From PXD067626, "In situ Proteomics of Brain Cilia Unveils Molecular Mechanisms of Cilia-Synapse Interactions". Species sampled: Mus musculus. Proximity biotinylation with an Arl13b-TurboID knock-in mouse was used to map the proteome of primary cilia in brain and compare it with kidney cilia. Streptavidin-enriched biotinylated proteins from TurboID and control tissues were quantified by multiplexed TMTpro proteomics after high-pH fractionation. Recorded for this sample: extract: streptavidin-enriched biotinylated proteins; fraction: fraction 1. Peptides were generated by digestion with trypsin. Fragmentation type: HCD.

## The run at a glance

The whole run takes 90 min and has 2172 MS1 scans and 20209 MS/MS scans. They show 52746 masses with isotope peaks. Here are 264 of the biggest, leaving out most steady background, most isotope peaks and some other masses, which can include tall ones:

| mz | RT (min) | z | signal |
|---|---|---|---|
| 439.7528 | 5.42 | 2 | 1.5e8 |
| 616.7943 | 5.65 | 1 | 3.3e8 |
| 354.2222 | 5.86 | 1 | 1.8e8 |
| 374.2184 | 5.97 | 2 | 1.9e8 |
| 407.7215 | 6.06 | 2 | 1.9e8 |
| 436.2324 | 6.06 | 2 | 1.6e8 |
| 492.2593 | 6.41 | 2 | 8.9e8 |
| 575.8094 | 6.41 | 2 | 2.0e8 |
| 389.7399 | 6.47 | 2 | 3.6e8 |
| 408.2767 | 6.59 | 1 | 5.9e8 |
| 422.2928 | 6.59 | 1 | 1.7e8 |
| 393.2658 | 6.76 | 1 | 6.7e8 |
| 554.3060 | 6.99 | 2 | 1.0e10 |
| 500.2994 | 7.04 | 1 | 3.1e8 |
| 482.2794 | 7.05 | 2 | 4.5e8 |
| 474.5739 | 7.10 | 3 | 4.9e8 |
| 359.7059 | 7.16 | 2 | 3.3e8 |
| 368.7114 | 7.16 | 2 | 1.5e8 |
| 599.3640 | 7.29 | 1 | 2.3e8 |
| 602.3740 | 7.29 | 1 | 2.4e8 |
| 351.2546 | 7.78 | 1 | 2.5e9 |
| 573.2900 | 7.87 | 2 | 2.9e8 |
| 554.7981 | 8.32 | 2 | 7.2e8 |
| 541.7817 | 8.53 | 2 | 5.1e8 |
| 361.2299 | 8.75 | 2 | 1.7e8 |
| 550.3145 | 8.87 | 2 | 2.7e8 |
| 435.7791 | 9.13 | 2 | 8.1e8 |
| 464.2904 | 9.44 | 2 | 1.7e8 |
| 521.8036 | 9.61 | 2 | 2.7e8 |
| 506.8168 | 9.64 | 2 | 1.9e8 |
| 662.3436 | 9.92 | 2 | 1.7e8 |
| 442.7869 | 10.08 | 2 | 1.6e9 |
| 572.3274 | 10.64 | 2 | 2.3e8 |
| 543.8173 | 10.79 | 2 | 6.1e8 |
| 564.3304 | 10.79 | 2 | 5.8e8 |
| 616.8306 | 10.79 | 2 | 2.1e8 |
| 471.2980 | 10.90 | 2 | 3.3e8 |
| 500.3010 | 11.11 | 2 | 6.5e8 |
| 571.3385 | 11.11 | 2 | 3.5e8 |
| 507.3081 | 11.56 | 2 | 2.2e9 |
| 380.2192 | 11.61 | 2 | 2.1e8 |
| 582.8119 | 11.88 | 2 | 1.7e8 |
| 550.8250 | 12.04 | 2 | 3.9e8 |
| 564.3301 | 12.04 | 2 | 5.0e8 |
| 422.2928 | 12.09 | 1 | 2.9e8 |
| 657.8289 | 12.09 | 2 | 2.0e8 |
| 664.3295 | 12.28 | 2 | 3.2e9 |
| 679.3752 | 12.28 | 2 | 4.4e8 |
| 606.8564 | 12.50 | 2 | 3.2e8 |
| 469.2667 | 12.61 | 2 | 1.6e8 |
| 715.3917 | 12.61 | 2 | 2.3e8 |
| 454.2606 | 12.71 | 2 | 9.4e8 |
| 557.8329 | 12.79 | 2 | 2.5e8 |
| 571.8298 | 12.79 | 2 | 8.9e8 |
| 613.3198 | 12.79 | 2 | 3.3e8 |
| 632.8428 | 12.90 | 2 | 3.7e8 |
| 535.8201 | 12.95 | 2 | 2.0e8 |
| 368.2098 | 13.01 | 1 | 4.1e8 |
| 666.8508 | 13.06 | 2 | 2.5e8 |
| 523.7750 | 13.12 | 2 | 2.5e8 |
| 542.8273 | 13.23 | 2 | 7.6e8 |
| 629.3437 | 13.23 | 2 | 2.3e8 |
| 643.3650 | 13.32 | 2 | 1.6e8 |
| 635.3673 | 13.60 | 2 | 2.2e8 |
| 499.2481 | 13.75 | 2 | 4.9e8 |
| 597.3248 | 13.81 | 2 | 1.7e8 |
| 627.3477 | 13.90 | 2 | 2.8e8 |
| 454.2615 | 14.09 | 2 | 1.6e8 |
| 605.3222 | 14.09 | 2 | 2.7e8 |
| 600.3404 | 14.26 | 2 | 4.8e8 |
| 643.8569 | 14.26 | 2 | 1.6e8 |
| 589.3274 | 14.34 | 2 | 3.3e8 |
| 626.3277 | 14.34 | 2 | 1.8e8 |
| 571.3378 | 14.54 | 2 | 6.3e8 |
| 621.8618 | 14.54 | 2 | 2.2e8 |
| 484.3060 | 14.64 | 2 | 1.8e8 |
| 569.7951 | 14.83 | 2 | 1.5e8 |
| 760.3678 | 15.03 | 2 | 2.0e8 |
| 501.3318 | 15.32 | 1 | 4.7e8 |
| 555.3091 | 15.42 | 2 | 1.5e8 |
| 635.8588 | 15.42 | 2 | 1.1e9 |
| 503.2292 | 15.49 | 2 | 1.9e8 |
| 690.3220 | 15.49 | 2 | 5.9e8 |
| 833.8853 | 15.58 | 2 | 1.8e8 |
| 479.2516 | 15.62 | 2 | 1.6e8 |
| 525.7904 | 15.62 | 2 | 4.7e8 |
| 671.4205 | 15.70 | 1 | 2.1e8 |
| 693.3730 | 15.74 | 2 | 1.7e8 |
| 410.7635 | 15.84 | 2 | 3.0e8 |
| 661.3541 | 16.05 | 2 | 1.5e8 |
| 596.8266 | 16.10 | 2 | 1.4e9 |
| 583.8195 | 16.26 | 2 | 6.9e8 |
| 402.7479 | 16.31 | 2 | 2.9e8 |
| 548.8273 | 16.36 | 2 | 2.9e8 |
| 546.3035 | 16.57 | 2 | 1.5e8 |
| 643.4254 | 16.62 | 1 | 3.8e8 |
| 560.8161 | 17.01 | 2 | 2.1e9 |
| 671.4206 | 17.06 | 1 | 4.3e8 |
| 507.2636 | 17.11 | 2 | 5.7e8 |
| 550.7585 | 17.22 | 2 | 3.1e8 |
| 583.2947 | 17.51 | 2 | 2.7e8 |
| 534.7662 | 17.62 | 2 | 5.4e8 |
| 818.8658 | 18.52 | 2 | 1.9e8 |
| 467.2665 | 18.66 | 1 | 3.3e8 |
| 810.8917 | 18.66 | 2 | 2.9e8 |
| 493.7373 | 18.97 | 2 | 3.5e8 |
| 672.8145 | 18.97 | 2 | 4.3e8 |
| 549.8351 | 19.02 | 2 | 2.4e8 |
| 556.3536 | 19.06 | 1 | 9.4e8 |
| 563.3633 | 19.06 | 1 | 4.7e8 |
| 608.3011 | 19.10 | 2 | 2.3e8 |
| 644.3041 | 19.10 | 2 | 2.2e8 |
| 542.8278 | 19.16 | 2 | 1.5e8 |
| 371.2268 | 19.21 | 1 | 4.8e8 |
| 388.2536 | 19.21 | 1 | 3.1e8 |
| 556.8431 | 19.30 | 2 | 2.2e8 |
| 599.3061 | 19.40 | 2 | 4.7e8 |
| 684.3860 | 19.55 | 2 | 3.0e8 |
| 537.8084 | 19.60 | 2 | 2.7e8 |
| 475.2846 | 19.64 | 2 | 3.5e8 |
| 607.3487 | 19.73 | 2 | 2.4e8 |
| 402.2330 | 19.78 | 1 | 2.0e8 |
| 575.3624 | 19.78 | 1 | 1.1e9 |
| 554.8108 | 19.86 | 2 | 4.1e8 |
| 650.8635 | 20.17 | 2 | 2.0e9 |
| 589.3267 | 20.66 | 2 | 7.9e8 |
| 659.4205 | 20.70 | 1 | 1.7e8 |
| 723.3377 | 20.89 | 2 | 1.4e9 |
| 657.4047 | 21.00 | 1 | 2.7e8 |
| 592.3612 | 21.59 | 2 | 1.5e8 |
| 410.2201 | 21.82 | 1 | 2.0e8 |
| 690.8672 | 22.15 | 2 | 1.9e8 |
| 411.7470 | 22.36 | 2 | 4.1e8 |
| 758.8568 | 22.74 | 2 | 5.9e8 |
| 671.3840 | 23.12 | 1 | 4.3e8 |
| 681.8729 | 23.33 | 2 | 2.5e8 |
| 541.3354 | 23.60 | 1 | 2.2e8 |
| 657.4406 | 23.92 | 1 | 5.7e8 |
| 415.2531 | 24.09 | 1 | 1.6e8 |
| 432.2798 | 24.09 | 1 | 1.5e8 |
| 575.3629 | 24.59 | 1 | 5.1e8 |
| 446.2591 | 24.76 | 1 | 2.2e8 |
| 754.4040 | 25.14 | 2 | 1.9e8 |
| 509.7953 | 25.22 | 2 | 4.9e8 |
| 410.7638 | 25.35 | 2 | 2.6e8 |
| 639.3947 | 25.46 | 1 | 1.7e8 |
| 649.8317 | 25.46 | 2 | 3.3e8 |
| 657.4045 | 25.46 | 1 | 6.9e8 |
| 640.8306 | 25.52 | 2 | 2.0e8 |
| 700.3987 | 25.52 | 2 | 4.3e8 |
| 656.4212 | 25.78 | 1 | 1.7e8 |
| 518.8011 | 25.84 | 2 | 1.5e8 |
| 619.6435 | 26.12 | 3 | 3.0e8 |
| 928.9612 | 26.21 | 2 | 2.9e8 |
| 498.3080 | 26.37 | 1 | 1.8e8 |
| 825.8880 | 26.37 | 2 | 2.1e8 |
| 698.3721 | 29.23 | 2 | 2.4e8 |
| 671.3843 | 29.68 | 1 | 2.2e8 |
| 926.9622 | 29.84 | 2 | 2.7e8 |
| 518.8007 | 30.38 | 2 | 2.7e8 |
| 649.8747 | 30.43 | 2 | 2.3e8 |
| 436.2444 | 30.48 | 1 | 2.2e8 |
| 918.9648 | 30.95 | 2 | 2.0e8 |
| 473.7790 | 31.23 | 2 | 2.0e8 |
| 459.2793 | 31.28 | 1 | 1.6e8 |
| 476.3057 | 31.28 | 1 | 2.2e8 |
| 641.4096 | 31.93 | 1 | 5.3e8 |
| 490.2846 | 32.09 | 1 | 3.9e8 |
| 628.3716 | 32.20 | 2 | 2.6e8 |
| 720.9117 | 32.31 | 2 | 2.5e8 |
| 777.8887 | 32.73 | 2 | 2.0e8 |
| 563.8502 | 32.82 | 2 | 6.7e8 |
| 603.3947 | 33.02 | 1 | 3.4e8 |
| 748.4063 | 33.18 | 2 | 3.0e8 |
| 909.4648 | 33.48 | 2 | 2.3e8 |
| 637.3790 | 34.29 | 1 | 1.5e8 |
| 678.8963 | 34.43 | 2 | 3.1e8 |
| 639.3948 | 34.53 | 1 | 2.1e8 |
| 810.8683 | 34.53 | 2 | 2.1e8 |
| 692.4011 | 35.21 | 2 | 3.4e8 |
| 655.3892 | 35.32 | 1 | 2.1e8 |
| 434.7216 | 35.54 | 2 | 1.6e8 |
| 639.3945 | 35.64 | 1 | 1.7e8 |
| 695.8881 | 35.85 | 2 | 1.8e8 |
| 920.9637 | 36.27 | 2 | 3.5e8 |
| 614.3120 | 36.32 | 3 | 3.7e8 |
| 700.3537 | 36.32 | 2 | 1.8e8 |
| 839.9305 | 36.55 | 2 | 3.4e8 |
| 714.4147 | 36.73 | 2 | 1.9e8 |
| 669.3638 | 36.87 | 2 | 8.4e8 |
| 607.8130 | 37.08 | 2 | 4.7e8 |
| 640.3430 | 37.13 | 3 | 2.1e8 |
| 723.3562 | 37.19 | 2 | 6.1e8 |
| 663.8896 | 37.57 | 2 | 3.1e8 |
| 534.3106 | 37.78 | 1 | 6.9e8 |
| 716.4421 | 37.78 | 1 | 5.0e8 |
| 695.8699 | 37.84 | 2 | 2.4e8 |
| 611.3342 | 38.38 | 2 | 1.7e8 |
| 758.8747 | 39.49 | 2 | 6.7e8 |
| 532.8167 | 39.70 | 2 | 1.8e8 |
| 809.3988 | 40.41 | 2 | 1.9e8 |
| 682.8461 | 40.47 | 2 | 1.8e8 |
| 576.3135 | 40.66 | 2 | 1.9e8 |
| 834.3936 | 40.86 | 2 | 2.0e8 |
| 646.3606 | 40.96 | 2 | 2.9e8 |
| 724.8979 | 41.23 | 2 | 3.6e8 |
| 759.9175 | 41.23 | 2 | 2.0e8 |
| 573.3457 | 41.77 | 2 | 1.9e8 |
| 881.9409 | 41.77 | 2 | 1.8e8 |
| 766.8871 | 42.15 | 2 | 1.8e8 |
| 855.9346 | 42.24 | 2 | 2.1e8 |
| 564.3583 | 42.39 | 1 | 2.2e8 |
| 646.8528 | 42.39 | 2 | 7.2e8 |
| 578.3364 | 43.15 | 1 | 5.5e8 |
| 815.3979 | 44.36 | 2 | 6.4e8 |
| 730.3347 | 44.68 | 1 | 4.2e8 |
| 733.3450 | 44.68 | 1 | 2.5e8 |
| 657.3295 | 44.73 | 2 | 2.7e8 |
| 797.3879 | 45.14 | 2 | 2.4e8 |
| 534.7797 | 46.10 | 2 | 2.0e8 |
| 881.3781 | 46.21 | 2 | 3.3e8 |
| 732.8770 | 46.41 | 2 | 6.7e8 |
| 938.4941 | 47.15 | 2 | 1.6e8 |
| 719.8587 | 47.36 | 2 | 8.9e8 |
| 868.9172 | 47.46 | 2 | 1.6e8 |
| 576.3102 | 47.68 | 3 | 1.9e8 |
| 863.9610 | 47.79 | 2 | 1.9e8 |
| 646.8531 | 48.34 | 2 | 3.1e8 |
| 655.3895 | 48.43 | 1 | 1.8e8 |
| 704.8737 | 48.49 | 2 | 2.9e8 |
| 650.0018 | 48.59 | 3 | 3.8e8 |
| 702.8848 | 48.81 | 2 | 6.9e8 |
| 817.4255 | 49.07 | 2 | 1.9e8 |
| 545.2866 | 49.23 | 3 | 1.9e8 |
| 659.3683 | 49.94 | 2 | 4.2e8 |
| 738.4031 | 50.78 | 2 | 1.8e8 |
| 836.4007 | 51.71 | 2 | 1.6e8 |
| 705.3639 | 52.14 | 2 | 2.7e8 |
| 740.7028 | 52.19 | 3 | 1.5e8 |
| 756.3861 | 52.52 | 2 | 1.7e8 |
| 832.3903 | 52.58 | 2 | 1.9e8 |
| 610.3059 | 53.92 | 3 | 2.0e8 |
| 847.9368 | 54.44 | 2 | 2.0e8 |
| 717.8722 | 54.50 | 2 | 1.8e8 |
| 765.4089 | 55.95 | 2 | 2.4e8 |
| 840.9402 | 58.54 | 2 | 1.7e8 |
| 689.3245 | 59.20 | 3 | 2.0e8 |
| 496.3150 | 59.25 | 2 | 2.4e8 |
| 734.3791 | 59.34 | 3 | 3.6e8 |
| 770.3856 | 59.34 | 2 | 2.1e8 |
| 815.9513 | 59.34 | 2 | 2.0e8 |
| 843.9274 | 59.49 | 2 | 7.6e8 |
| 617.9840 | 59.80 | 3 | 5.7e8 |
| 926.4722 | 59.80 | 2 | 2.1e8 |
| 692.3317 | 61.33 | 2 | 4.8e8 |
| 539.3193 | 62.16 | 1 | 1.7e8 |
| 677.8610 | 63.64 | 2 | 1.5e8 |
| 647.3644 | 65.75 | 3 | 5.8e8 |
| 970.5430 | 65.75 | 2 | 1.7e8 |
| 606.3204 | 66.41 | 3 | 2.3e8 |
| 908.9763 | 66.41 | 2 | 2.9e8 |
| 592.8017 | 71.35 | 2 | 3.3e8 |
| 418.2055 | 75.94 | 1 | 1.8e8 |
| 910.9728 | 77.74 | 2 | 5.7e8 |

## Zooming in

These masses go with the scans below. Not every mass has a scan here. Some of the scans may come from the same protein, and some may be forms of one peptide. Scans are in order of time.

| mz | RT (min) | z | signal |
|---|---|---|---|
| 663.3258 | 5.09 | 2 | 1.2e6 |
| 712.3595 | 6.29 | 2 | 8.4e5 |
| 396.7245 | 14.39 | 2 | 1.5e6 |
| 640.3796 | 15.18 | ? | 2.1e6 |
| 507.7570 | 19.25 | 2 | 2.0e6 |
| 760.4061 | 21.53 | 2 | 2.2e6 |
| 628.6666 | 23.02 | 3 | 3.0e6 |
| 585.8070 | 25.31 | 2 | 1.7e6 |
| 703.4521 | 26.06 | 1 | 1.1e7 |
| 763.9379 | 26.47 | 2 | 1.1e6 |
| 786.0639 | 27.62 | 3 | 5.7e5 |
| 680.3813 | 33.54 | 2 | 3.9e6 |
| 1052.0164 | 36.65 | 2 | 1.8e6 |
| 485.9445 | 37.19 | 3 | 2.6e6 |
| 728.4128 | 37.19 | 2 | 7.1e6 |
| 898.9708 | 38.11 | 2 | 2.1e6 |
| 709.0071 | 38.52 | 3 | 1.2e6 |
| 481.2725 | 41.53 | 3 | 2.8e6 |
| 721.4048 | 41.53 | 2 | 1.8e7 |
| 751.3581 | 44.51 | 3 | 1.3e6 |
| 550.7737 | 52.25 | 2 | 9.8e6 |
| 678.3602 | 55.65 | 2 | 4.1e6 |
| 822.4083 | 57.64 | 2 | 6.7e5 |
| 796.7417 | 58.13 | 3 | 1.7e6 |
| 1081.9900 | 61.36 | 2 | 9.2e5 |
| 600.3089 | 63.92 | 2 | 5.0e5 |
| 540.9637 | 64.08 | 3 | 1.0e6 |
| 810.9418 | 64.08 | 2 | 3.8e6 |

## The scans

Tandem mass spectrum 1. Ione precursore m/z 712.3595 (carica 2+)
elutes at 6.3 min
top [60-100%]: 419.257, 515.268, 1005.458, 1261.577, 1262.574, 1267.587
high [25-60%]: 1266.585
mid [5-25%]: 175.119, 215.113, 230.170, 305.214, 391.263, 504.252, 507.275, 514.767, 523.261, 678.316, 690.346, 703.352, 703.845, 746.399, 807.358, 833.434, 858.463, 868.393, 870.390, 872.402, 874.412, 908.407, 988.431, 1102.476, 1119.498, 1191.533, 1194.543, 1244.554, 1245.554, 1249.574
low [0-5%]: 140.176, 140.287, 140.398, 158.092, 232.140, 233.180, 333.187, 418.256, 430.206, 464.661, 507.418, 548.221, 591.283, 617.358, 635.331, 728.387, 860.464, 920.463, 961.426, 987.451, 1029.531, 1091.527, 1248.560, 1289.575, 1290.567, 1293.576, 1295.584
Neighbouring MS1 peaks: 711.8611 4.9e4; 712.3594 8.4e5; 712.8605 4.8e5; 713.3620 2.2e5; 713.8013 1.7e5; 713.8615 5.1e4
First choice: (tmtpro)-NPTESSGNTGR
How sure: 99%
Competing matches: none in contention
Source protein: Metabotropic glycine receptor (Gpr158, Q8C419)
Annotated peaks: y1-NH3 = 158.09, y1 = 175.12, y2-NH3 = 215.11, y2 = 232.14, whole tag = 305.21, y3 = 333.19, a1 = 391.26, b1 = 419.26, y4-NH3 = 430.21, y5 = 504.25, y6 = 591.28, b3 = 617.36, y7 = 678.32, parent-H2O^2+ = 703.35, parent-NH3^2+ = 703.85, b4-H2O = 728.39, b4 = 746.40, y8 = 807.36, b5 = 833.43, y9 = 908.41, b6 = 920.46, y10-H2O = 987.45, y10-NH3 = 988.43, y10 = 1005.46, b8 = 1091.53

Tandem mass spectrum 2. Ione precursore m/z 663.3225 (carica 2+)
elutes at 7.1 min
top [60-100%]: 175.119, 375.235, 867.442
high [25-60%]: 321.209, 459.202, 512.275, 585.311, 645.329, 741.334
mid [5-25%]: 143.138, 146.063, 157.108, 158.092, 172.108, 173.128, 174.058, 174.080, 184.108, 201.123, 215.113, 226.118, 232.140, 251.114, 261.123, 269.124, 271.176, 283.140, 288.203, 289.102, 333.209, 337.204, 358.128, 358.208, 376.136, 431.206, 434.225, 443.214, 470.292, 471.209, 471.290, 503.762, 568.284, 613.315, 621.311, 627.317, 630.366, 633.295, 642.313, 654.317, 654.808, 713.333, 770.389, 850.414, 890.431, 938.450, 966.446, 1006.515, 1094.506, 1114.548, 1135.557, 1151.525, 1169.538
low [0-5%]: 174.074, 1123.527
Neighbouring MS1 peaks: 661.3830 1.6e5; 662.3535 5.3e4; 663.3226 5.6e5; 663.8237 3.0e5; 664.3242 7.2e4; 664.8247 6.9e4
First choice: (ac)-MERPGQPQQGR
How sure: 99%
Competing matches: none in contention
Source protein: FHF complex subunit HOOK interacting protein 2A (Fhip2a, A0AA74KTG1)
Annotated peaks: a1 = 146.06, y1-H2O = 157.11, y1-NH3 = 158.09, b1 = 174.06, y1 = 175.12, y2-NH3 = 215.11, internal QP = 226.12, y2 = 232.14, internal PGQ = 283.14, a3 = 431.21, y8^2+ = 434.23, b3 = 459.20, y9-NH3^2+ = 503.76, y9^2+ = 512.28, y5-NH3 = 568.28, y5 = 585.31, parent-H2O^2+ = 654.32, parent-NH3^2+ = 654.81, b6 = 741.33, y7 = 770.39, y8-NH3 = 850.41, y8 = 867.44, a8 = 938.45, b8 = 966.45, y9-NH3 = 1006.52, b9 = 1094.51, a10 = 1123.53, y10-NH3 = 1135.56, b10 = 1151.53

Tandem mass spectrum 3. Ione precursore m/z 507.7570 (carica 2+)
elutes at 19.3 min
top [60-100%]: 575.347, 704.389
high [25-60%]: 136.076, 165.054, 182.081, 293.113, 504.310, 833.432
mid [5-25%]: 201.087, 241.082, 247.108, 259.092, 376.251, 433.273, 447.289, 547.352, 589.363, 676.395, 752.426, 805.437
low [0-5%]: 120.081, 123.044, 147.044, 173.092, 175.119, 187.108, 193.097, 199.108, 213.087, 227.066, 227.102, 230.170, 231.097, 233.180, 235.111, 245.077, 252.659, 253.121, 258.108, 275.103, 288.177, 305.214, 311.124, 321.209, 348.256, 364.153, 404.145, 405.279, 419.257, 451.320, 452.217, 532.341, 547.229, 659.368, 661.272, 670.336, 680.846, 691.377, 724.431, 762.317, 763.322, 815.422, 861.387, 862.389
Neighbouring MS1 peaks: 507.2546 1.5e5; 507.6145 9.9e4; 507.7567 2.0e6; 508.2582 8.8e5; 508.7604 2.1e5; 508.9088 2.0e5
First choice: (tmtpro)-AAGAEEY
How sure: 99%
Competing matches: none in contention
Source protein: 2',3'-cyclic-nucleotide 3'-phosphodiesterase (Cnp, P16330)
Annotated peaks: imm(Y) = 136.08, internal AE-CO = 173.09, y1 = 182.08, internal AE = 201.09, internal EE-CO = 231.10, internal EE-H2O = 241.08, internal GAE = 258.11, internal EE = 259.09, y2-H2O = 293.11, whole tag = 305.21, y2 = 311.12, a1 = 348.26, b1 = 376.25, b2 = 447.29, b3 = 504.31, a4 = 547.35, b4 = 575.35, a5 = 676.40, b5 = 704.39, a6 = 805.44, b6-H2O = 815.42, b6 = 833.43

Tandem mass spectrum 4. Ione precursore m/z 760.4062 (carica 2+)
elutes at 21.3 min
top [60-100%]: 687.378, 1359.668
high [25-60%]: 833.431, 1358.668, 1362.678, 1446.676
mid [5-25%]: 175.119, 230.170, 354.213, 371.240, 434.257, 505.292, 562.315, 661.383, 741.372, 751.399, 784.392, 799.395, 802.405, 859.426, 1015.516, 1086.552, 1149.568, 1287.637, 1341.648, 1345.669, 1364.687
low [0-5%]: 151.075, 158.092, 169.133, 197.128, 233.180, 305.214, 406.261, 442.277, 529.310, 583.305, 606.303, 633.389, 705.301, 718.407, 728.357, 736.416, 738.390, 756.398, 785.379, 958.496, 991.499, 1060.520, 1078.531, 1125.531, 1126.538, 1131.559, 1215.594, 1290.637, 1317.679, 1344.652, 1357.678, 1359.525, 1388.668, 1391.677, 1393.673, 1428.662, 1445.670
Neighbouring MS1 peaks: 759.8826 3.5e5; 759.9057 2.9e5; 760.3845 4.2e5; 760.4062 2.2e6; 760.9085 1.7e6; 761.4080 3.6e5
First choice: (tmtpro)-EAGVGN(deam)GTSAPVR
How sure: 99%
Competing matches: none in contention
Source protein: m7GpppX diphosphatase (Dcps, Q9DAR7)
Annotated peaks: y1-NH3 = 158.09, internal PV-CO = 169.13, y1 = 175.12, internal PV = 197.13, whole tag = 305.21, y3-NH3 = 354.21, y3 = 371.24, a1 = 406.26, b1 = 434.26, y4 = 442.28, b2 = 505.29, y5 = 529.31, b3 = 562.32, a4 = 633.39, b4 = 661.38, y7 = 687.38, b5 = 718.41, parent-H2O^2+ = 751.40, y8-H2O = 784.39, y8-NH3 = 785.38, y8 = 802.41, b6 = 833.43, y9 = 859.43, y10 = 958.50, b8 = 991.50, y11 = 1015.52, b9-H2O = 1060.52, b9 = 1078.53, y12 = 1086.55, b10-H2O = 1131.56, b10 = 1149.57

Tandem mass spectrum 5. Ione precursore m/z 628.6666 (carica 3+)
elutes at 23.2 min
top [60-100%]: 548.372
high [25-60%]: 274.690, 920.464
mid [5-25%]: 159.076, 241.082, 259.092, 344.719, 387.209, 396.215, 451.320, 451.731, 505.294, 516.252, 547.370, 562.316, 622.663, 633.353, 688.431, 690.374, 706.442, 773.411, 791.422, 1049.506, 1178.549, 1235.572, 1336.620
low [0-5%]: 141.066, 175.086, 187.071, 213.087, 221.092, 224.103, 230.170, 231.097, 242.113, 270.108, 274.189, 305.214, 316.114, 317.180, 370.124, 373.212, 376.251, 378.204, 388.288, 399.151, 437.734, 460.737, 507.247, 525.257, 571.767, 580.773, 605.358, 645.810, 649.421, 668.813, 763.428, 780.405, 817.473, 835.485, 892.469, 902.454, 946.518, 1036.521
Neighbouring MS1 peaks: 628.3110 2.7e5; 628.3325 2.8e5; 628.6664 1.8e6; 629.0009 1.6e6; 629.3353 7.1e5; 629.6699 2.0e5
First choice: (tmtpro)-AEGAGTEEEGTPK(tmtpro)
How sure: 99%
Competing matches: none in contention
Source protein: Brain acid soluble protein 1 (Basp1, Q91XV3)
Annotated peaks: internal GT-H2O = 141.07, internal GT = 159.08, internal EG = 187.07, internal TE-H2O = 213.09, internal TE = 231.10, internal EE-H2O = 241.08, internal EE = 259.09, y2^2+ = 274.69, whole tag = 305.21, internal EEG = 316.11, y4-H2O^2+ = 344.72, b1 = 376.25, y1 = 451.32, b2 = 505.29, y2 = 548.37, b3 = 562.32, a4 = 605.36, parent-H2O^3+ = 622.66, b4 = 633.35, y3 = 649.42, y4-H2O = 688.43, b5 = 690.37, y4 = 706.44, a6 = 763.43, b6-H2O = 773.41, b6 = 791.42, y5-H2O = 817.47, y5 = 835.49, a7 = 892.47, b7-H2O = 902.45, b7 = 920.46, y6-H2O = 946.52, b8 = 1049.51, b9 = 1178.55, b10 = 1235.57, b11 = 1336.62

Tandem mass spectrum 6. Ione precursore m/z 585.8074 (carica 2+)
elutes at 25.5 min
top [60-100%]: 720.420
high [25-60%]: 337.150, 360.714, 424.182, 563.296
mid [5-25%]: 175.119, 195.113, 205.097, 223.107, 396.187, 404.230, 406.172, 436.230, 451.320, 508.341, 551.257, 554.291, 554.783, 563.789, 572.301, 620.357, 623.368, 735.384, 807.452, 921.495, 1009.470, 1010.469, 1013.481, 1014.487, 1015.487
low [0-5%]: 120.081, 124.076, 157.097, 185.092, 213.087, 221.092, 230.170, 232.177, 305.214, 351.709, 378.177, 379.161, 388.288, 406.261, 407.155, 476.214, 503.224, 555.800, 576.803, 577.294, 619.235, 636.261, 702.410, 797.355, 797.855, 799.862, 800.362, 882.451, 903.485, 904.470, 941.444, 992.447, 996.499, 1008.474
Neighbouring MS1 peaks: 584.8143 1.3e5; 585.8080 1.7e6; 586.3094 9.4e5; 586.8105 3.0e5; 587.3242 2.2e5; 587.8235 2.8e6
First choice: (tmtpro)-TVDDFNR
How sure: 35%
Competing matches: none in contention
Source protein: A-type potassium channel modulatory protein DPP6 (Dpp6, Q9Z218), if the peptide is right
Annotated peaks: imm(F) = 120.08, y1 = 175.12, whole tag = 305.21, b1 = 406.26, y3 = 436.23, y4 = 551.26, parent-H2O^2+ = 576.80, parent-NH3^2+ = 577.29, b3 = 620.36, b4 = 735.38, b5 = 882.45, b6 = 996.50

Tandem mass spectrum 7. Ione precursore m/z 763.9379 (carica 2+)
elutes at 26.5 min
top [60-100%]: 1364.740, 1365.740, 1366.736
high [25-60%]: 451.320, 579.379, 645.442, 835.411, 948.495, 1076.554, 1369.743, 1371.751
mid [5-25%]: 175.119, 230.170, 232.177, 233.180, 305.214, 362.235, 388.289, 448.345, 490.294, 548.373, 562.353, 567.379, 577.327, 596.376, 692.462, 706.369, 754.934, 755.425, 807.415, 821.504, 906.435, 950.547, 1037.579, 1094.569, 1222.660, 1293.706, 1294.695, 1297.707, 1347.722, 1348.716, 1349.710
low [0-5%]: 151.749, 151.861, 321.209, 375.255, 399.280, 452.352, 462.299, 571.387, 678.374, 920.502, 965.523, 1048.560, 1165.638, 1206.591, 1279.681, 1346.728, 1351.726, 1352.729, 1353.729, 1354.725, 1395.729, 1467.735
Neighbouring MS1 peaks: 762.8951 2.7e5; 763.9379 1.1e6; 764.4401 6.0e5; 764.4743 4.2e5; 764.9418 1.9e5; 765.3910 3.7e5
First choice: (tmtpro)-GQSEEIQK(tmtpro)
How sure: 99%
Competing matches: none in contention
Source protein: Large ribosomal subunit protein eL24 (Rpl24, Q8BP67)
Annotated peaks: whole tag = 305.21, b1 = 362.24, y1 = 451.32, a2 = 462.30, b2 = 490.29, y2-NH3 = 562.35, b3 = 577.33, y2 = 579.38, a4 = 678.37, y3 = 692.46, b4 = 706.37, parent-H2O^2+ = 754.93, parent-NH3^2+ = 755.43, a5 = 807.42, y4 = 821.50, b5 = 835.41, a6 = 920.50, b6 = 948.50, y5 = 950.55, y6 = 1037.58, a7 = 1048.56, b7 = 1076.55, y7 = 1165.64

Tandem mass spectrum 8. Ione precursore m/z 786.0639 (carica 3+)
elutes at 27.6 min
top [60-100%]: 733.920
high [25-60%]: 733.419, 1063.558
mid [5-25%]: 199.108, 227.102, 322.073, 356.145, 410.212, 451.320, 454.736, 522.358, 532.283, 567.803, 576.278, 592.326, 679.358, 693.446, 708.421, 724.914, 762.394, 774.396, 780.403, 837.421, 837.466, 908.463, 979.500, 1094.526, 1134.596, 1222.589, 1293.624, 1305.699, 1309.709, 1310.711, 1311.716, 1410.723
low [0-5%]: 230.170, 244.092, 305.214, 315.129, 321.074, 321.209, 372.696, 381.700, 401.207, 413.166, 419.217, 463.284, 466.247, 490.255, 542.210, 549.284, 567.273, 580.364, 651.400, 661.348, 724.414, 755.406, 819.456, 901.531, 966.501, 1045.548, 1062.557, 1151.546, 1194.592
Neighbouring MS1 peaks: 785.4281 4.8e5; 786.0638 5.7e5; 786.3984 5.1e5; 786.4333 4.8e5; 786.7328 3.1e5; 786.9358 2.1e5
First choice: (tmtpro)-SAESTGAADGAAPEEGEAK(tmtpro)
How sure: 99%
Competing matches: none in contention
Source protein: Brain acid soluble protein 1 (Basp1, Q91XV3)
Annotated peaks: internal PE-CO = 199.11, internal PE = 227.10, internal ADG = 244.09, whole tag = 305.21, internal GAAD = 315.13, internal PEE = 356.15, internal PEEG = 413.17, y1 = 451.32, b2 = 463.28, y2 = 522.36, y7^2+ = 532.28, internal PEEGE = 542.21, y8^2+ = 567.80, b3 = 592.33, y3 = 651.40, b4-H2O = 661.35, b4 = 679.36, y4 = 708.42, b5-H2O = 762.39, b5 = 780.40, y5-H2O = 819.46, b6 = 837.42, y5 = 837.47, b7 = 908.46, y6 = 966.50, b8 = 979.50, y7-H2O = 1045.55, y7 = 1063.56, b9 = 1094.53, y8 = 1134.60, b10 = 1151.55, a11 = 1194.59, b11 = 1222.59, b12 = 1293.62

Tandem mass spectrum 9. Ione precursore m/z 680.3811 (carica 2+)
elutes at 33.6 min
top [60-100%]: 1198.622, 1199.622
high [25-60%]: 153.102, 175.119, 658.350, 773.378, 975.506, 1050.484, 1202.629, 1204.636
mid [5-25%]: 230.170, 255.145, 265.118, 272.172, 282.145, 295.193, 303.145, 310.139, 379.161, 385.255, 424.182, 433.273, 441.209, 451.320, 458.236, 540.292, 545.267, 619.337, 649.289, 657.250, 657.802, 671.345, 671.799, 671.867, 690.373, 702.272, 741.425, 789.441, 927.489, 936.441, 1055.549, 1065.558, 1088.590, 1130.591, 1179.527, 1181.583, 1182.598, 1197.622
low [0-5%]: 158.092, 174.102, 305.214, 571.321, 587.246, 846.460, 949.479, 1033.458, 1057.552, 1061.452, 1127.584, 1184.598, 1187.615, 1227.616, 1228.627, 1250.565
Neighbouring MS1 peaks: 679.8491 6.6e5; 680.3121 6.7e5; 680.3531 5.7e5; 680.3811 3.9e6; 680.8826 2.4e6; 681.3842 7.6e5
First choice: (tmtpro)-QGEAVGELPR
How sure: 99%
Competing matches: none in contention
Source protein: 2',3'-cyclic-nucleotide 3'-phosphodiesterase (Cnp, P16330)
Annotated peaks: y1-NH3 = 158.09, y1 = 175.12, y2-NH3 = 255.15, y2 = 272.17, whole tag = 305.21, y3 = 385.26, b1 = 433.27, y5 = 571.32, b3 = 619.34, parent-NH3^2+ = 671.87, b4 = 690.37, y7 = 741.43, b5 = 789.44, b6 = 846.46, y9 = 927.49, b7 = 975.51, b8 = 1088.59

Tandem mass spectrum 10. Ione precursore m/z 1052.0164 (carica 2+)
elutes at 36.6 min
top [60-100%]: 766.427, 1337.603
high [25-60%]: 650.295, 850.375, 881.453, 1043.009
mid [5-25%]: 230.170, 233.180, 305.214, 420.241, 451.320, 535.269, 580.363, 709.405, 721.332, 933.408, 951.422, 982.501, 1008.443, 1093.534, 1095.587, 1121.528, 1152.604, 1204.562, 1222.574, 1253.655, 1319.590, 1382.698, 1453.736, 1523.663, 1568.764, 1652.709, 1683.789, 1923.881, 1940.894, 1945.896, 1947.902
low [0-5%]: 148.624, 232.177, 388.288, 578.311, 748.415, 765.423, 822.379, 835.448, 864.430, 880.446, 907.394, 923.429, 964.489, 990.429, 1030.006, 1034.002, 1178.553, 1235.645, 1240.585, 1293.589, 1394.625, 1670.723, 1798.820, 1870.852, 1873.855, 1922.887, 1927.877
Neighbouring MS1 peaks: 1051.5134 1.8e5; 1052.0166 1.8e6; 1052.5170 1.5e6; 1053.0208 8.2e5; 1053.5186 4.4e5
First choice: (tmtpro)-DDDAETGLTDGEEK(tmtpro)
How sure: 99%
Competing matches: none in contention
Source protein: Synaptotagmin-1 (Syt1, P46096)
Annotated peaks: whole tag = 305.21, b1 = 420.24, y1 = 451.32, b2 = 535.27, y2 = 580.36, b3 = 650.30, y3 = 709.41, b4 = 721.33, y4-H2O = 748.42, y4 = 766.43, a5 = 822.38, b5 = 850.38, y5-NH3 = 864.43, y5 = 881.45, a6 = 923.43, b6-H2O = 933.41, b6 = 951.42, y6-H2O = 964.49, y6 = 982.50, b7-H2O = 990.43, b7 = 1008.44, parent-H2O^2+ = 1043.01, a8 = 1093.53, y7 = 1095.59, b8 = 1121.53, y8 = 1152.60, b9-H2O = 1204.56, b9 = 1222.57, y9-H2O = 1235.65, y9 = 1253.66, b10-H2O = 1319.59, b10 = 1337.60, y10 = 1382.70, b11 = 1394.63, y11 = 1453.74, b12 = 1523.66, y12 = 1568.76, b13 = 1652.71, y13 = 1683.79

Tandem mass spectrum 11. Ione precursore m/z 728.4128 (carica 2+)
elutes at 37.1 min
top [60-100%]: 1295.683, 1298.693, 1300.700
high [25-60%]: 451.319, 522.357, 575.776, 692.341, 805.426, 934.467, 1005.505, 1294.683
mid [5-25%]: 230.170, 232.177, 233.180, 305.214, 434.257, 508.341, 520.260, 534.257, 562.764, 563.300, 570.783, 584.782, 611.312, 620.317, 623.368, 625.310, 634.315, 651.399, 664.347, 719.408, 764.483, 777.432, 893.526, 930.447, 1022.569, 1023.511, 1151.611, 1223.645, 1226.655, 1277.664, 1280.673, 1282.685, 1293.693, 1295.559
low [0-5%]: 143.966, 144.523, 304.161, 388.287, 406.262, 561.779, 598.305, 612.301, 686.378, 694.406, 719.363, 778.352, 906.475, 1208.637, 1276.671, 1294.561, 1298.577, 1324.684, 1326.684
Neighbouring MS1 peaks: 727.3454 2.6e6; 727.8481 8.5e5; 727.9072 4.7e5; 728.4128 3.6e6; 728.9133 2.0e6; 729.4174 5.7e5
First choice: (tmtpro)-EEELEAK(tmtpro)
How sure: 99%
Competing matches: none in contention
Source protein: Actin-associated protein FAM107A (Fam107a, Q78TU8)
Annotated peaks: whole tag = 305.21, a1 = 406.26, b1 = 434.26, y1 = 451.32, y2 = 522.36, b2 = 563.30, y3 = 651.40, a3 = 664.35, b3 = 692.34, parent-H2O^2+ = 719.41, y4 = 764.48, a4 = 777.43, b4 = 805.43, y5 = 893.53, a5 = 906.48, b5 = 934.47, b6 = 1005.51, y6 = 1022.57

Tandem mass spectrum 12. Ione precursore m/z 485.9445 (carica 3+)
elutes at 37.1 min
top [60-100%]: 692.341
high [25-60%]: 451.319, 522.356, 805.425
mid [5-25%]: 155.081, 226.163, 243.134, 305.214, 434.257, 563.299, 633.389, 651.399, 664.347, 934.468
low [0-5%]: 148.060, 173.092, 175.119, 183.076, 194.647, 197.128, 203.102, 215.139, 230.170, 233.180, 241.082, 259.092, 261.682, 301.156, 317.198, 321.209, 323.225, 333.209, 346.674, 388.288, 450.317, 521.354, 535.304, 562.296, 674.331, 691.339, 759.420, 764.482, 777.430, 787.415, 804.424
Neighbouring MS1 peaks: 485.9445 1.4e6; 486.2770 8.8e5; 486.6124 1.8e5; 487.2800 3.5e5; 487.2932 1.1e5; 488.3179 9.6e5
Same neutral mass as scan 11, at another charge and at about the same time. The peaks in common include scan 11's b2, b3, b4, b5, y1, y2, y3 and y4.
First choice: (tmtpro)-EEELEAK(tmtpro)
How sure: 99%
Competing matches: none in contention
Source protein: Actin-associated protein FAM107A (Fam107a, Q78TU8)
Annotated peaks: internal EL-CO = 215.14, y1^2+ = 226.16, internal EE-H2O = 241.08, internal EL = 243.13, internal EE = 259.09, y2^2+ = 261.68, whole tag = 305.21, y3-H2O^2+ = 317.20, b1 = 434.26, y1 = 451.32, y2 = 522.36, a2 = 535.30, b2 = 563.30, y3-H2O = 633.39, y3 = 651.40, a3 = 664.35, b3-H2O = 674.33, b3 = 692.34, y4 = 764.48, a4 = 777.43, b4-H2O = 787.42, b4 = 805.43, b5 = 934.47

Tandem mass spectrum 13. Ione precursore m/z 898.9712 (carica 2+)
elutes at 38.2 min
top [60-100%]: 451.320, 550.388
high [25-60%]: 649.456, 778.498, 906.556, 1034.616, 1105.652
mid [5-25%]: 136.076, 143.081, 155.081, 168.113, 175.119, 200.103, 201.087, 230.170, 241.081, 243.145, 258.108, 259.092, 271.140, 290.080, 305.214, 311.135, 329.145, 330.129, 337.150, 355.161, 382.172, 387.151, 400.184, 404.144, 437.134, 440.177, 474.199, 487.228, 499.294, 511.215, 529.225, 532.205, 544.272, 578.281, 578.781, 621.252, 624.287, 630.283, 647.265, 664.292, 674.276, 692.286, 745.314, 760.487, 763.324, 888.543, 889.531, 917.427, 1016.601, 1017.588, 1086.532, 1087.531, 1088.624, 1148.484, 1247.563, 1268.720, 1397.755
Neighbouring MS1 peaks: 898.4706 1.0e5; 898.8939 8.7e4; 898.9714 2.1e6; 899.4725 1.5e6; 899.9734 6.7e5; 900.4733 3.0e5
First choice: AAGAEEYAQQEVVK(tmtpro)
How sure: 99%
Competing matches: none in contention
Source protein: 2',3'-cyclic-nucleotide 3'-phosphodiesterase (Cnp, P16330)
Annotated peaks: imm(Y) = 136.08, b2 = 143.08, b3 = 200.10, internal AE = 201.09, internal EE-H2O = 241.08, a4 = 243.15, internal QE = 258.11, internal EE = 259.09, b4 = 271.14, whole tag = 305.21, internal AGAE = 329.15, internal AEE = 330.13, b5-H2O = 382.17, internal GAEE = 387.15, b5 = 400.18, y1 = 451.32, b6-H2O = 511.22, b6 = 529.23, y2 = 550.39, y3 = 649.46, a7 = 664.29, b7-H2O = 674.28, b7 = 692.29, b8-H2O = 745.31, y4-H2O = 760.49, b8 = 763.32, y4 = 778.50, y5-H2O = 888.54, y5-NH3 = 889.53, y5 = 906.56, y6-H2O = 1016.60, y6-NH3 = 1017.59, y6 = 1034.62, y7-NH3 = 1088.62, y7 = 1105.65, b11 = 1148.48, b12 = 1247.56, y8 = 1268.72, y9 = 1397.76

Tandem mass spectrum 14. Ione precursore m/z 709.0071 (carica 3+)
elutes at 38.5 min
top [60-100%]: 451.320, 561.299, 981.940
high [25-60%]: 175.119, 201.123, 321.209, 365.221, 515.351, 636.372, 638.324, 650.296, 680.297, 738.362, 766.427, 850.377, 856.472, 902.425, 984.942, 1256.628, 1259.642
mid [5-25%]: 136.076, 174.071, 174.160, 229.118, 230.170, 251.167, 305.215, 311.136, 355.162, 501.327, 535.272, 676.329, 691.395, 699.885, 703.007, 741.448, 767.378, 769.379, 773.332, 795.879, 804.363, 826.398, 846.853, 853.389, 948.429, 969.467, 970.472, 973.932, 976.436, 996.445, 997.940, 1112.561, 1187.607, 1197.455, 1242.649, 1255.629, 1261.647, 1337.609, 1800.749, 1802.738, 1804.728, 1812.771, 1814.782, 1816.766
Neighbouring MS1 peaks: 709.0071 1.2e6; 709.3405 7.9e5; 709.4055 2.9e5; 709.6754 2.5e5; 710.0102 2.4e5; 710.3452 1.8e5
First choice: (tmtpro)-DDDAETGLTDGEEK(tmtpro) with a sodium ion in place of a proton (+21.982 Da); the site is not settled
How sure: 40%
Competing matches: none in contention
Source protein: Synaptotagmin-1 (Syt1, P46096), if the peptide is right
Annotated peaks: whole tag = 305.22, y1 = 451.32, b2 = 535.27, y9^2+ = 638.32, b3 = 650.30, y3-H2O = 691.40, parent-H2O^3+ = 703.01, y11^2+ = 738.36, y4 = 766.43, y12^2+ = 795.88, b5 = 850.38, y13^2+ = 853.39

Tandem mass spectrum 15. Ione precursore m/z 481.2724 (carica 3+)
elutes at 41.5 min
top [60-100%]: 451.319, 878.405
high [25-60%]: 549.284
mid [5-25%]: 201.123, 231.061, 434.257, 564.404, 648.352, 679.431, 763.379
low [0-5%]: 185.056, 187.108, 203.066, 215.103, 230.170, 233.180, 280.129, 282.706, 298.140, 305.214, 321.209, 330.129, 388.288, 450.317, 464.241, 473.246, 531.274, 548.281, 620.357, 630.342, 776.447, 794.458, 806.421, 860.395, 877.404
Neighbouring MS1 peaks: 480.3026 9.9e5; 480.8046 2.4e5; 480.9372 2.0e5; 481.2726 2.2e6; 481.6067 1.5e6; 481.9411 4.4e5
First choice: (tmtpro)-EDVDDIK(tmtpro)
How sure: 99%
Competing matches: none in contention
Source protein: Synaptosomal-associated protein 47 (Snap47, Q8R570)
Annotated peaks: internal DV-CO = 187.11, internal DD-CO = 203.07, internal DV = 215.10, internal DD = 231.06, y2^2+ = 282.71, whole tag = 305.21, internal DVD = 330.13, b1 = 434.26, y1 = 451.32, b2-H2O = 531.27, b2 = 549.28, y2 = 564.40, a3 = 620.36, b3-H2O = 630.34, b3 = 648.35, y3 = 679.43, b4 = 763.38, y4-H2O = 776.45, y4 = 794.46, b5-H2O = 860.40, b5 = 878.41

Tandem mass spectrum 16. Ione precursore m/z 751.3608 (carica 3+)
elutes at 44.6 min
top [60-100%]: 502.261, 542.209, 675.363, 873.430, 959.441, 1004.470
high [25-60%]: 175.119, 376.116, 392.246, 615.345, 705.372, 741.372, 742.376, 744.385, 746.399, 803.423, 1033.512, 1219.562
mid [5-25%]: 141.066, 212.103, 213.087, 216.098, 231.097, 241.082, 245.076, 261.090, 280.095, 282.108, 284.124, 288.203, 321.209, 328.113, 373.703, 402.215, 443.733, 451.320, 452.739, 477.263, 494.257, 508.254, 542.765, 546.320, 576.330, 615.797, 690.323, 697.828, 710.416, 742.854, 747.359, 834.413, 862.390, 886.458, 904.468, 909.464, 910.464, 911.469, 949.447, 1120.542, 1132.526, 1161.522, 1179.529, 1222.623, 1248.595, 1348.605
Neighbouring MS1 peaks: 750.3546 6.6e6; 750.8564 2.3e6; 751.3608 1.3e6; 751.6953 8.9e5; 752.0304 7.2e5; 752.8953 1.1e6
First choice: (tmtpro)-SPGEAGTESQMEELPTER
How sure: 99%
Competing matches: none in contention
Source protein: Protein phosphatase 1 regulatory subunit 3F (Ppp1r3f, Q9JIG4)
Annotated peaks: y1 = 175.12, internal TE-H2O = 213.09, internal SQ = 216.10, internal TE = 231.10, internal ME = 261.09, internal PGE = 284.12, b1 = 392.25, y4 = 502.26, b3 = 546.32, y5 = 615.35, b4 = 675.36, y6 = 744.39, b5 = 746.40, b6 = 803.42, y7 = 873.43, b7-H2O = 886.46, b7 = 904.47, y8 = 1004.47, b8 = 1033.51, b9 = 1120.54, y9 = 1132.53, y10 = 1219.56, b10 = 1248.60, y11 = 1348.61

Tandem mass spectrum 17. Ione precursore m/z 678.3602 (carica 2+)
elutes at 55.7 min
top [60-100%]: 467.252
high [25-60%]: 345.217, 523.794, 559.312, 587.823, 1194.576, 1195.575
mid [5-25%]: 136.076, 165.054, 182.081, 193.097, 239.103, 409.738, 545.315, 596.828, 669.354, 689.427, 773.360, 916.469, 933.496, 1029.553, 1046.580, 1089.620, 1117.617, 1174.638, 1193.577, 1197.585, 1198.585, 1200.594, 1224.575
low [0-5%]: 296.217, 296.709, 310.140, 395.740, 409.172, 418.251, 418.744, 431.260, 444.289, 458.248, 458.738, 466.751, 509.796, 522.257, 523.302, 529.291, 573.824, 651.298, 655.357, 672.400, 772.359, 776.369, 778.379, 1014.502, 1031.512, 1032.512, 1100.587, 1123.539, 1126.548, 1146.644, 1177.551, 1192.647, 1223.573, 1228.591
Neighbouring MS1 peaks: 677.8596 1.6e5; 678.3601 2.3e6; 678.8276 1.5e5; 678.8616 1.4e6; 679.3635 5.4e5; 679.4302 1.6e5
First choice: (tmtpro)-RLDEDLAGY
How sure: 99%
Competing matches: none in contention
Source protein: 2',3'-cyclic-nucleotide 3'-phosphodiesterase (Cnp, P16330)
Annotated peaks: imm(Y) = 136.08, y1 = 182.08, y2 = 239.10, y3 = 310.14, b4^2+ = 409.74, b5-H2O^2+ = 458.25, b5-NH3^2+ = 458.74, b5^2+ = 467.25, b6^2+ = 523.79, b7^2+ = 559.31, b8^2+ = 587.82, parent-H2O^2+ = 669.35, b3-NH3 = 672.40, b3 = 689.43, b5-NH3 = 916.47, b5 = 933.50, b6-NH3 = 1029.55, b6 = 1046.58, a7 = 1089.62, b7-NH3 = 1100.59, b7 = 1117.62, a8 = 1146.64, b8 = 1174.64

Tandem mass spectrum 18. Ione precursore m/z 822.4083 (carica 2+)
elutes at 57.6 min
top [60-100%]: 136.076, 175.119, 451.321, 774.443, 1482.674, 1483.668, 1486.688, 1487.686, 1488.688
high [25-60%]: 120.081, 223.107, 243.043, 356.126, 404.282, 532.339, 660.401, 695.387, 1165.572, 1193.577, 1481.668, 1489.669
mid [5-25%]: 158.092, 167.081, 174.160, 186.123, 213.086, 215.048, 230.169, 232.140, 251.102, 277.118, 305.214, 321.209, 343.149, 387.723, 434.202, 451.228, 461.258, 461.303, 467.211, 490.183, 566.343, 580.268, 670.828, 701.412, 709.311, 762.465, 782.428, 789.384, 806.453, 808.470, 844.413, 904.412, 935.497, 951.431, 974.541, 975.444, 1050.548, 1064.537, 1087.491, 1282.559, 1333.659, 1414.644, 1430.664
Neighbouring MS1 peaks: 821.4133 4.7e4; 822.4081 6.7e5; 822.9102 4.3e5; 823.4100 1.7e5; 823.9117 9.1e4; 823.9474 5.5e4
First choice: (tmtpro)-GTTELEEEFER
How sure: 99%
Competing matches: none in contention
Source protein: Serine/threonine-protein kinase LMTK1 (Aatk, Q80YE4)
Annotated peaks: imm(F) = 120.08, y1-NH3 = 158.09, y1 = 175.12, whole tag = 305.21, y3-NH3 = 434.20, y3 = 451.23, y7-H2O^2+ = 467.21, y4 = 580.27, y5 = 709.31, b5 = 806.45, b6 = 935.50, y7 = 951.43, b7 = 1064.54, b8 = 1193.58, y10 = 1282.56

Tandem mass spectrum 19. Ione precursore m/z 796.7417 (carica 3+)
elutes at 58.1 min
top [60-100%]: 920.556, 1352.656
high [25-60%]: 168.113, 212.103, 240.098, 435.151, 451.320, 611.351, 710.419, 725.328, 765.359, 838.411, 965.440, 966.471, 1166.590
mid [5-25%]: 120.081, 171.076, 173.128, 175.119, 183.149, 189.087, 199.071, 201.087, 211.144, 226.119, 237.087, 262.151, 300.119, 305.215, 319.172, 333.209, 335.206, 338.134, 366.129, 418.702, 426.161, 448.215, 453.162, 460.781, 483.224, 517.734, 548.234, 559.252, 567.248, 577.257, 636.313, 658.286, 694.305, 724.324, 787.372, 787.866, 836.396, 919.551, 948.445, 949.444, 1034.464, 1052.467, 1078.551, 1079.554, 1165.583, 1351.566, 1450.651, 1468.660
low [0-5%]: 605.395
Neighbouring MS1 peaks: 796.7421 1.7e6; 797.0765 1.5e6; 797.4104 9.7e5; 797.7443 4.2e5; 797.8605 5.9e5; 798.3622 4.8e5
First choice: (tmtpro)-EDSEAESTESVPLVC(cam)K(tmtpro)
How sure: 99%
Competing matches: none in contention
Source protein: Metabotropic glycine receptor (Gpr158, Q8C419)
Annotated peaks: whole tag = 305.22, y1 = 451.32, y5^2+ = 460.78, y2 = 611.35, b3 = 636.31, y3 = 710.42, b4 = 765.36, b5 = 836.40, y5 = 920.56, b6 = 965.44, b7-H2O = 1034.46, b7 = 1052.47, b11-H2O = 1450.65, b11 = 1468.66

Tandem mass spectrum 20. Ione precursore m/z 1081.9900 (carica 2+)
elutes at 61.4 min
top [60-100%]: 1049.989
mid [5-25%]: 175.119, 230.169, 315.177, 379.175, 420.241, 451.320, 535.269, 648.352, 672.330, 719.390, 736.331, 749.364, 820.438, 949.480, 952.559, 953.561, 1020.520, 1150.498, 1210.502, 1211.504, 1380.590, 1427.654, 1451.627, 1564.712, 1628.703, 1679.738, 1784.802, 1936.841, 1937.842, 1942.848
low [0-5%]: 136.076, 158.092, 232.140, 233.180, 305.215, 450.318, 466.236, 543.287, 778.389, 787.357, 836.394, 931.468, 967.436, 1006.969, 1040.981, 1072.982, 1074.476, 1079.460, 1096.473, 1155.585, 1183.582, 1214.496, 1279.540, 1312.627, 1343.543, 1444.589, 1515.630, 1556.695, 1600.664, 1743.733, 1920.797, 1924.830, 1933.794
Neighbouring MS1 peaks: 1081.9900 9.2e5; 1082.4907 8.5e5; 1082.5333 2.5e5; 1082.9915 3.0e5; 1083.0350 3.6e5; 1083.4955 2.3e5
First choice: (tmtpro)-DDIATEAYEDELDM(ox)GR
How sure: 99%
Competing matches: none in contention
Source protein: Metabotropic glycine receptor (Gpr158, Q8C419)
Annotated peaks: imm(Y) = 136.08, y1-NH3 = 158.09, y1 = 175.12, y2 = 232.14, whole tag = 305.22, y3-CH4SO = 315.18, y3 = 379.18, b1 = 420.24, b2 = 535.27, y5-CH4SO = 543.29, b3 = 648.35, y6-CH4SO = 672.33, b4 = 719.39, y6 = 736.33, y7-CH4SO = 787.36, b5 = 820.44, b6-H2O = 931.47, b6 = 949.48, b7 = 1020.52, parent-CH4SO^2+ = 1049.99, parent-H2O^2+ = 1072.98, y9-CH4SO = 1079.46, y10-CH4SO = 1150.50, a8 = 1155.59, b8 = 1183.58, y10 = 1214.50, y11-CH4SO = 1279.54, b9 = 1312.63, y11 = 1343.54, y12-CH4SO = 1380.59, b10 = 1427.65, y12 = 1444.59, y13-CH4SO = 1451.63, y13 = 1515.63, b11 = 1556.70, y14-CH4SO = 1564.71, y14 = 1628.70, y15-CH4SO = 1679.74, y15 = 1743.73, b13 = 1784.80

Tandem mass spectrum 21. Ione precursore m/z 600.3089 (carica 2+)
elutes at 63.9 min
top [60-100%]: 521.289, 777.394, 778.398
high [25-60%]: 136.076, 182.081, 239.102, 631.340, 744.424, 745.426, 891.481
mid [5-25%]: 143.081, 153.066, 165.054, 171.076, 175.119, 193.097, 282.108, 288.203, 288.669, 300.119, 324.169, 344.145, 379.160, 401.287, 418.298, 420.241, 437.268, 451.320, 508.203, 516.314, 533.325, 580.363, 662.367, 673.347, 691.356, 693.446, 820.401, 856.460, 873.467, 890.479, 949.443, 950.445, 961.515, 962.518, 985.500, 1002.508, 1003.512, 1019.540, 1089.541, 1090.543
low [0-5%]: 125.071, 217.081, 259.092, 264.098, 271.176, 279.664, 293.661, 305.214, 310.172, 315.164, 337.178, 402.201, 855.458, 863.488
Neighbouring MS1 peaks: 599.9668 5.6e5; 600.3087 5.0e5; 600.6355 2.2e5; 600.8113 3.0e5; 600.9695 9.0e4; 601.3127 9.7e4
Against scan 17, this peptide measures about 156.10 Da lighter. Shared peaks include that scan's y1 and y2. Moved by the same mass: scan 17's b3 to 533.33 (b2 here), b5 to 777.39 (b4 here), b6 to 890.48 (b5 here), b7 to 961.52 (b6 here).
First choice: (tmtpro)-LDEDLAGY
How sure: 99%
Competing matches: none in contention
Source protein: 2',3'-cyclic-nucleotide 3'-phosphodiesterase (Cnp, P16330)
Annotated peaks: imm(Y) = 136.08, y1 = 182.08, y2 = 239.10, whole tag = 305.21, b1 = 418.30, b2 = 533.33, b3 = 662.37, b4 = 777.39, b5 = 890.48, b6 = 961.52

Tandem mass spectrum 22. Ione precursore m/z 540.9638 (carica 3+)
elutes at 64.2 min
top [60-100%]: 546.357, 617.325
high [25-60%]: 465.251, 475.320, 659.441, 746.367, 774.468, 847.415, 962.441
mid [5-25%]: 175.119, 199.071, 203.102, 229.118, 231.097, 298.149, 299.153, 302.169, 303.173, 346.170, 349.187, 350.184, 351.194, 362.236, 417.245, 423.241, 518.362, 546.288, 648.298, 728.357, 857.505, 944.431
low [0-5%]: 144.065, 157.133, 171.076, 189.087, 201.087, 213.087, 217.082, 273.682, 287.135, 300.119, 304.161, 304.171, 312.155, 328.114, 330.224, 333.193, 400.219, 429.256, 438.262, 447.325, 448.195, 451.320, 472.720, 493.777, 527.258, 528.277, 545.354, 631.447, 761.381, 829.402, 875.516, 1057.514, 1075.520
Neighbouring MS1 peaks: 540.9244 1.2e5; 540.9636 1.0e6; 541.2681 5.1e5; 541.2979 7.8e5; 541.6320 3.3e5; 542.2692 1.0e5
First choice: (tmtpro)-GLALDTEAELER
How sure: 99%
Competing matches: none in contention
Source protein: Synaptosomal-associated protein 47 (Snap47, Q8R570)
Annotated peaks: y1 = 175.12, internal DT-CO = 189.09, internal DT-H2O = 199.07, internal EA = 201.09, internal TE-CO = 203.10, internal TE-H2O = 213.09, internal DT = 217.08, internal LD = 229.12, internal TE = 231.10, y2-NH3 = 287.14, y2 = 304.16, b1 = 362.24, y3-NH3 = 400.22, y3 = 417.25, a2 = 447.33, y8-H2O^2+ = 472.72, b2 = 475.32, a3 = 518.36, y4-H2O = 528.28, y4 = 546.29, b3 = 546.36, y5 = 617.33, a4 = 631.45, b4 = 659.44, y6-H2O = 728.36, y6 = 746.37, b5 = 774.47, y7-H2O = 829.40, y7 = 847.42, b6-H2O = 857.51, b6 = 875.52, y8-H2O = 944.43, y8 = 962.44, y9-H2O = 1057.51, y9 = 1075.52

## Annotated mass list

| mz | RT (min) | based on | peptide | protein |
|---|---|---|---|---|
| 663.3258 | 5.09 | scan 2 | (ac)-MERPGQPQQGR | Fhip2a |
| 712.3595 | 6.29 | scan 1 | (tmtpro)-NPTESSGNTGR | Gpr158 |
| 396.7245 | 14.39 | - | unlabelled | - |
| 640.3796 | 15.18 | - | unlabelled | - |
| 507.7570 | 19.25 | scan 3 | (tmtpro)-AAGAEEY | Cnp |
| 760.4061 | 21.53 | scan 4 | (tmtpro)-EAGVGN(deam)GTSAPVR | Dcps |
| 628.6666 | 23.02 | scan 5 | (tmtpro)-AEGAGTEEEGTPK(tmtpro) | Basp1 |
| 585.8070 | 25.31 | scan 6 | (tmtpro)-TVDDFNR (only a guess) | Dpp6, if the peptide is right |
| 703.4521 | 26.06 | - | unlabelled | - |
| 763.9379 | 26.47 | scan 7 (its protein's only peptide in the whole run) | (tmtpro)-GQSEEIQK(tmtpro) | Rpl24 (rests on one peptide) |
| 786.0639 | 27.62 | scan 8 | (tmtpro)-SAESTGAADGAAPEEGEAK(tmtpro) | Basp1 |
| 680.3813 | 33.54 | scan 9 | (tmtpro)-QGEAVGELPR | Cnp |
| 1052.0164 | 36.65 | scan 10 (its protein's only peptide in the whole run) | (tmtpro)-DDDAETGLTDGEEK(tmtpro) | Syt1 (rests on one peptide) |
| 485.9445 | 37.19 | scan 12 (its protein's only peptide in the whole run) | (tmtpro)-EEELEAK(tmtpro) | Fam107a (rests on one peptide) |
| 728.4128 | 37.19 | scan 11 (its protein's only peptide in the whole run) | (tmtpro)-EEELEAK(tmtpro) | Fam107a (rests on one peptide) |
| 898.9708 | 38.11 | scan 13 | AAGAEEYAQQEVVK(tmtpro) | Cnp |
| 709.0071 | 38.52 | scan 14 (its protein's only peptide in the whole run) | (tmtpro)-DDDAETGLTDGEEK(tmtpro) and a sodium ion in place of a proton (+21.982 Da), position not fixed by the fragments (only a guess) | Syt1, if the peptide is right (rests on one peptide) |
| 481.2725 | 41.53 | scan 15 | (tmtpro)-EDVDDIK(tmtpro) | Snap47 |
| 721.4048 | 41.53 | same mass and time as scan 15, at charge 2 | (tmtpro)-EDVDDIK(tmtpro) | Snap47 |
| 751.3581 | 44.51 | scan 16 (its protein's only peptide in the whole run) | (tmtpro)-SPGEAGTESQMEELPTER | Ppp1r3f (rests on one peptide) |
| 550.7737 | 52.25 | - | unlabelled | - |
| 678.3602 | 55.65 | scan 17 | (tmtpro)-RLDEDLAGY | Cnp |
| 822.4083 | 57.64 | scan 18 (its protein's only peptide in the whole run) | (tmtpro)-GTTELEEEFER | Aatk (rests on one peptide) |
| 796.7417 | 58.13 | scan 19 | (tmtpro)-EDSEAESTESVPLVC(cam)K(tmtpro) | Gpr158 |
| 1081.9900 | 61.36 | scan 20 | (tmtpro)-DDIATEAYEDELDM(ox)GR | Gpr158 |
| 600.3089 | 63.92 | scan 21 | (tmtpro)-LDEDLAGY | Cnp |
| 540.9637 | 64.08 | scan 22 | (tmtpro)-GLALDTEAELER | Snap47 |
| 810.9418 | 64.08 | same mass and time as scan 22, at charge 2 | (tmtpro)-GLALDTEAELER | Snap47 |

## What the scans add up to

- Scans 1, 19 and 20: 3 peptides of Metabotropic glycine receptor (Gpr158, Q8C419). These scans cover residues 676-691, 791-801 and 863-878 of its 1200 residues.
- Scans 3, 9, 13, 17 and 21: 5 peptides of 2',3'-cyclic-nucleotide 3'-phosphodiesterase (Cnp, P16330). These scans cover residues 102-110, 261-274 and 359-368 of its 420 residues.
- Scans 5 and 8: 2 peptides of Brain acid soluble protein 1 (Basp1, Q91XV3). These scans cover residues 26-38 and 128-146 of its 226 residues.
- Scans 15 and 22: 2 peptides of Synaptosomal-associated protein 47 (Snap47, Q8R570). These scans cover residues 252-258 and 372-383 of its 413 residues.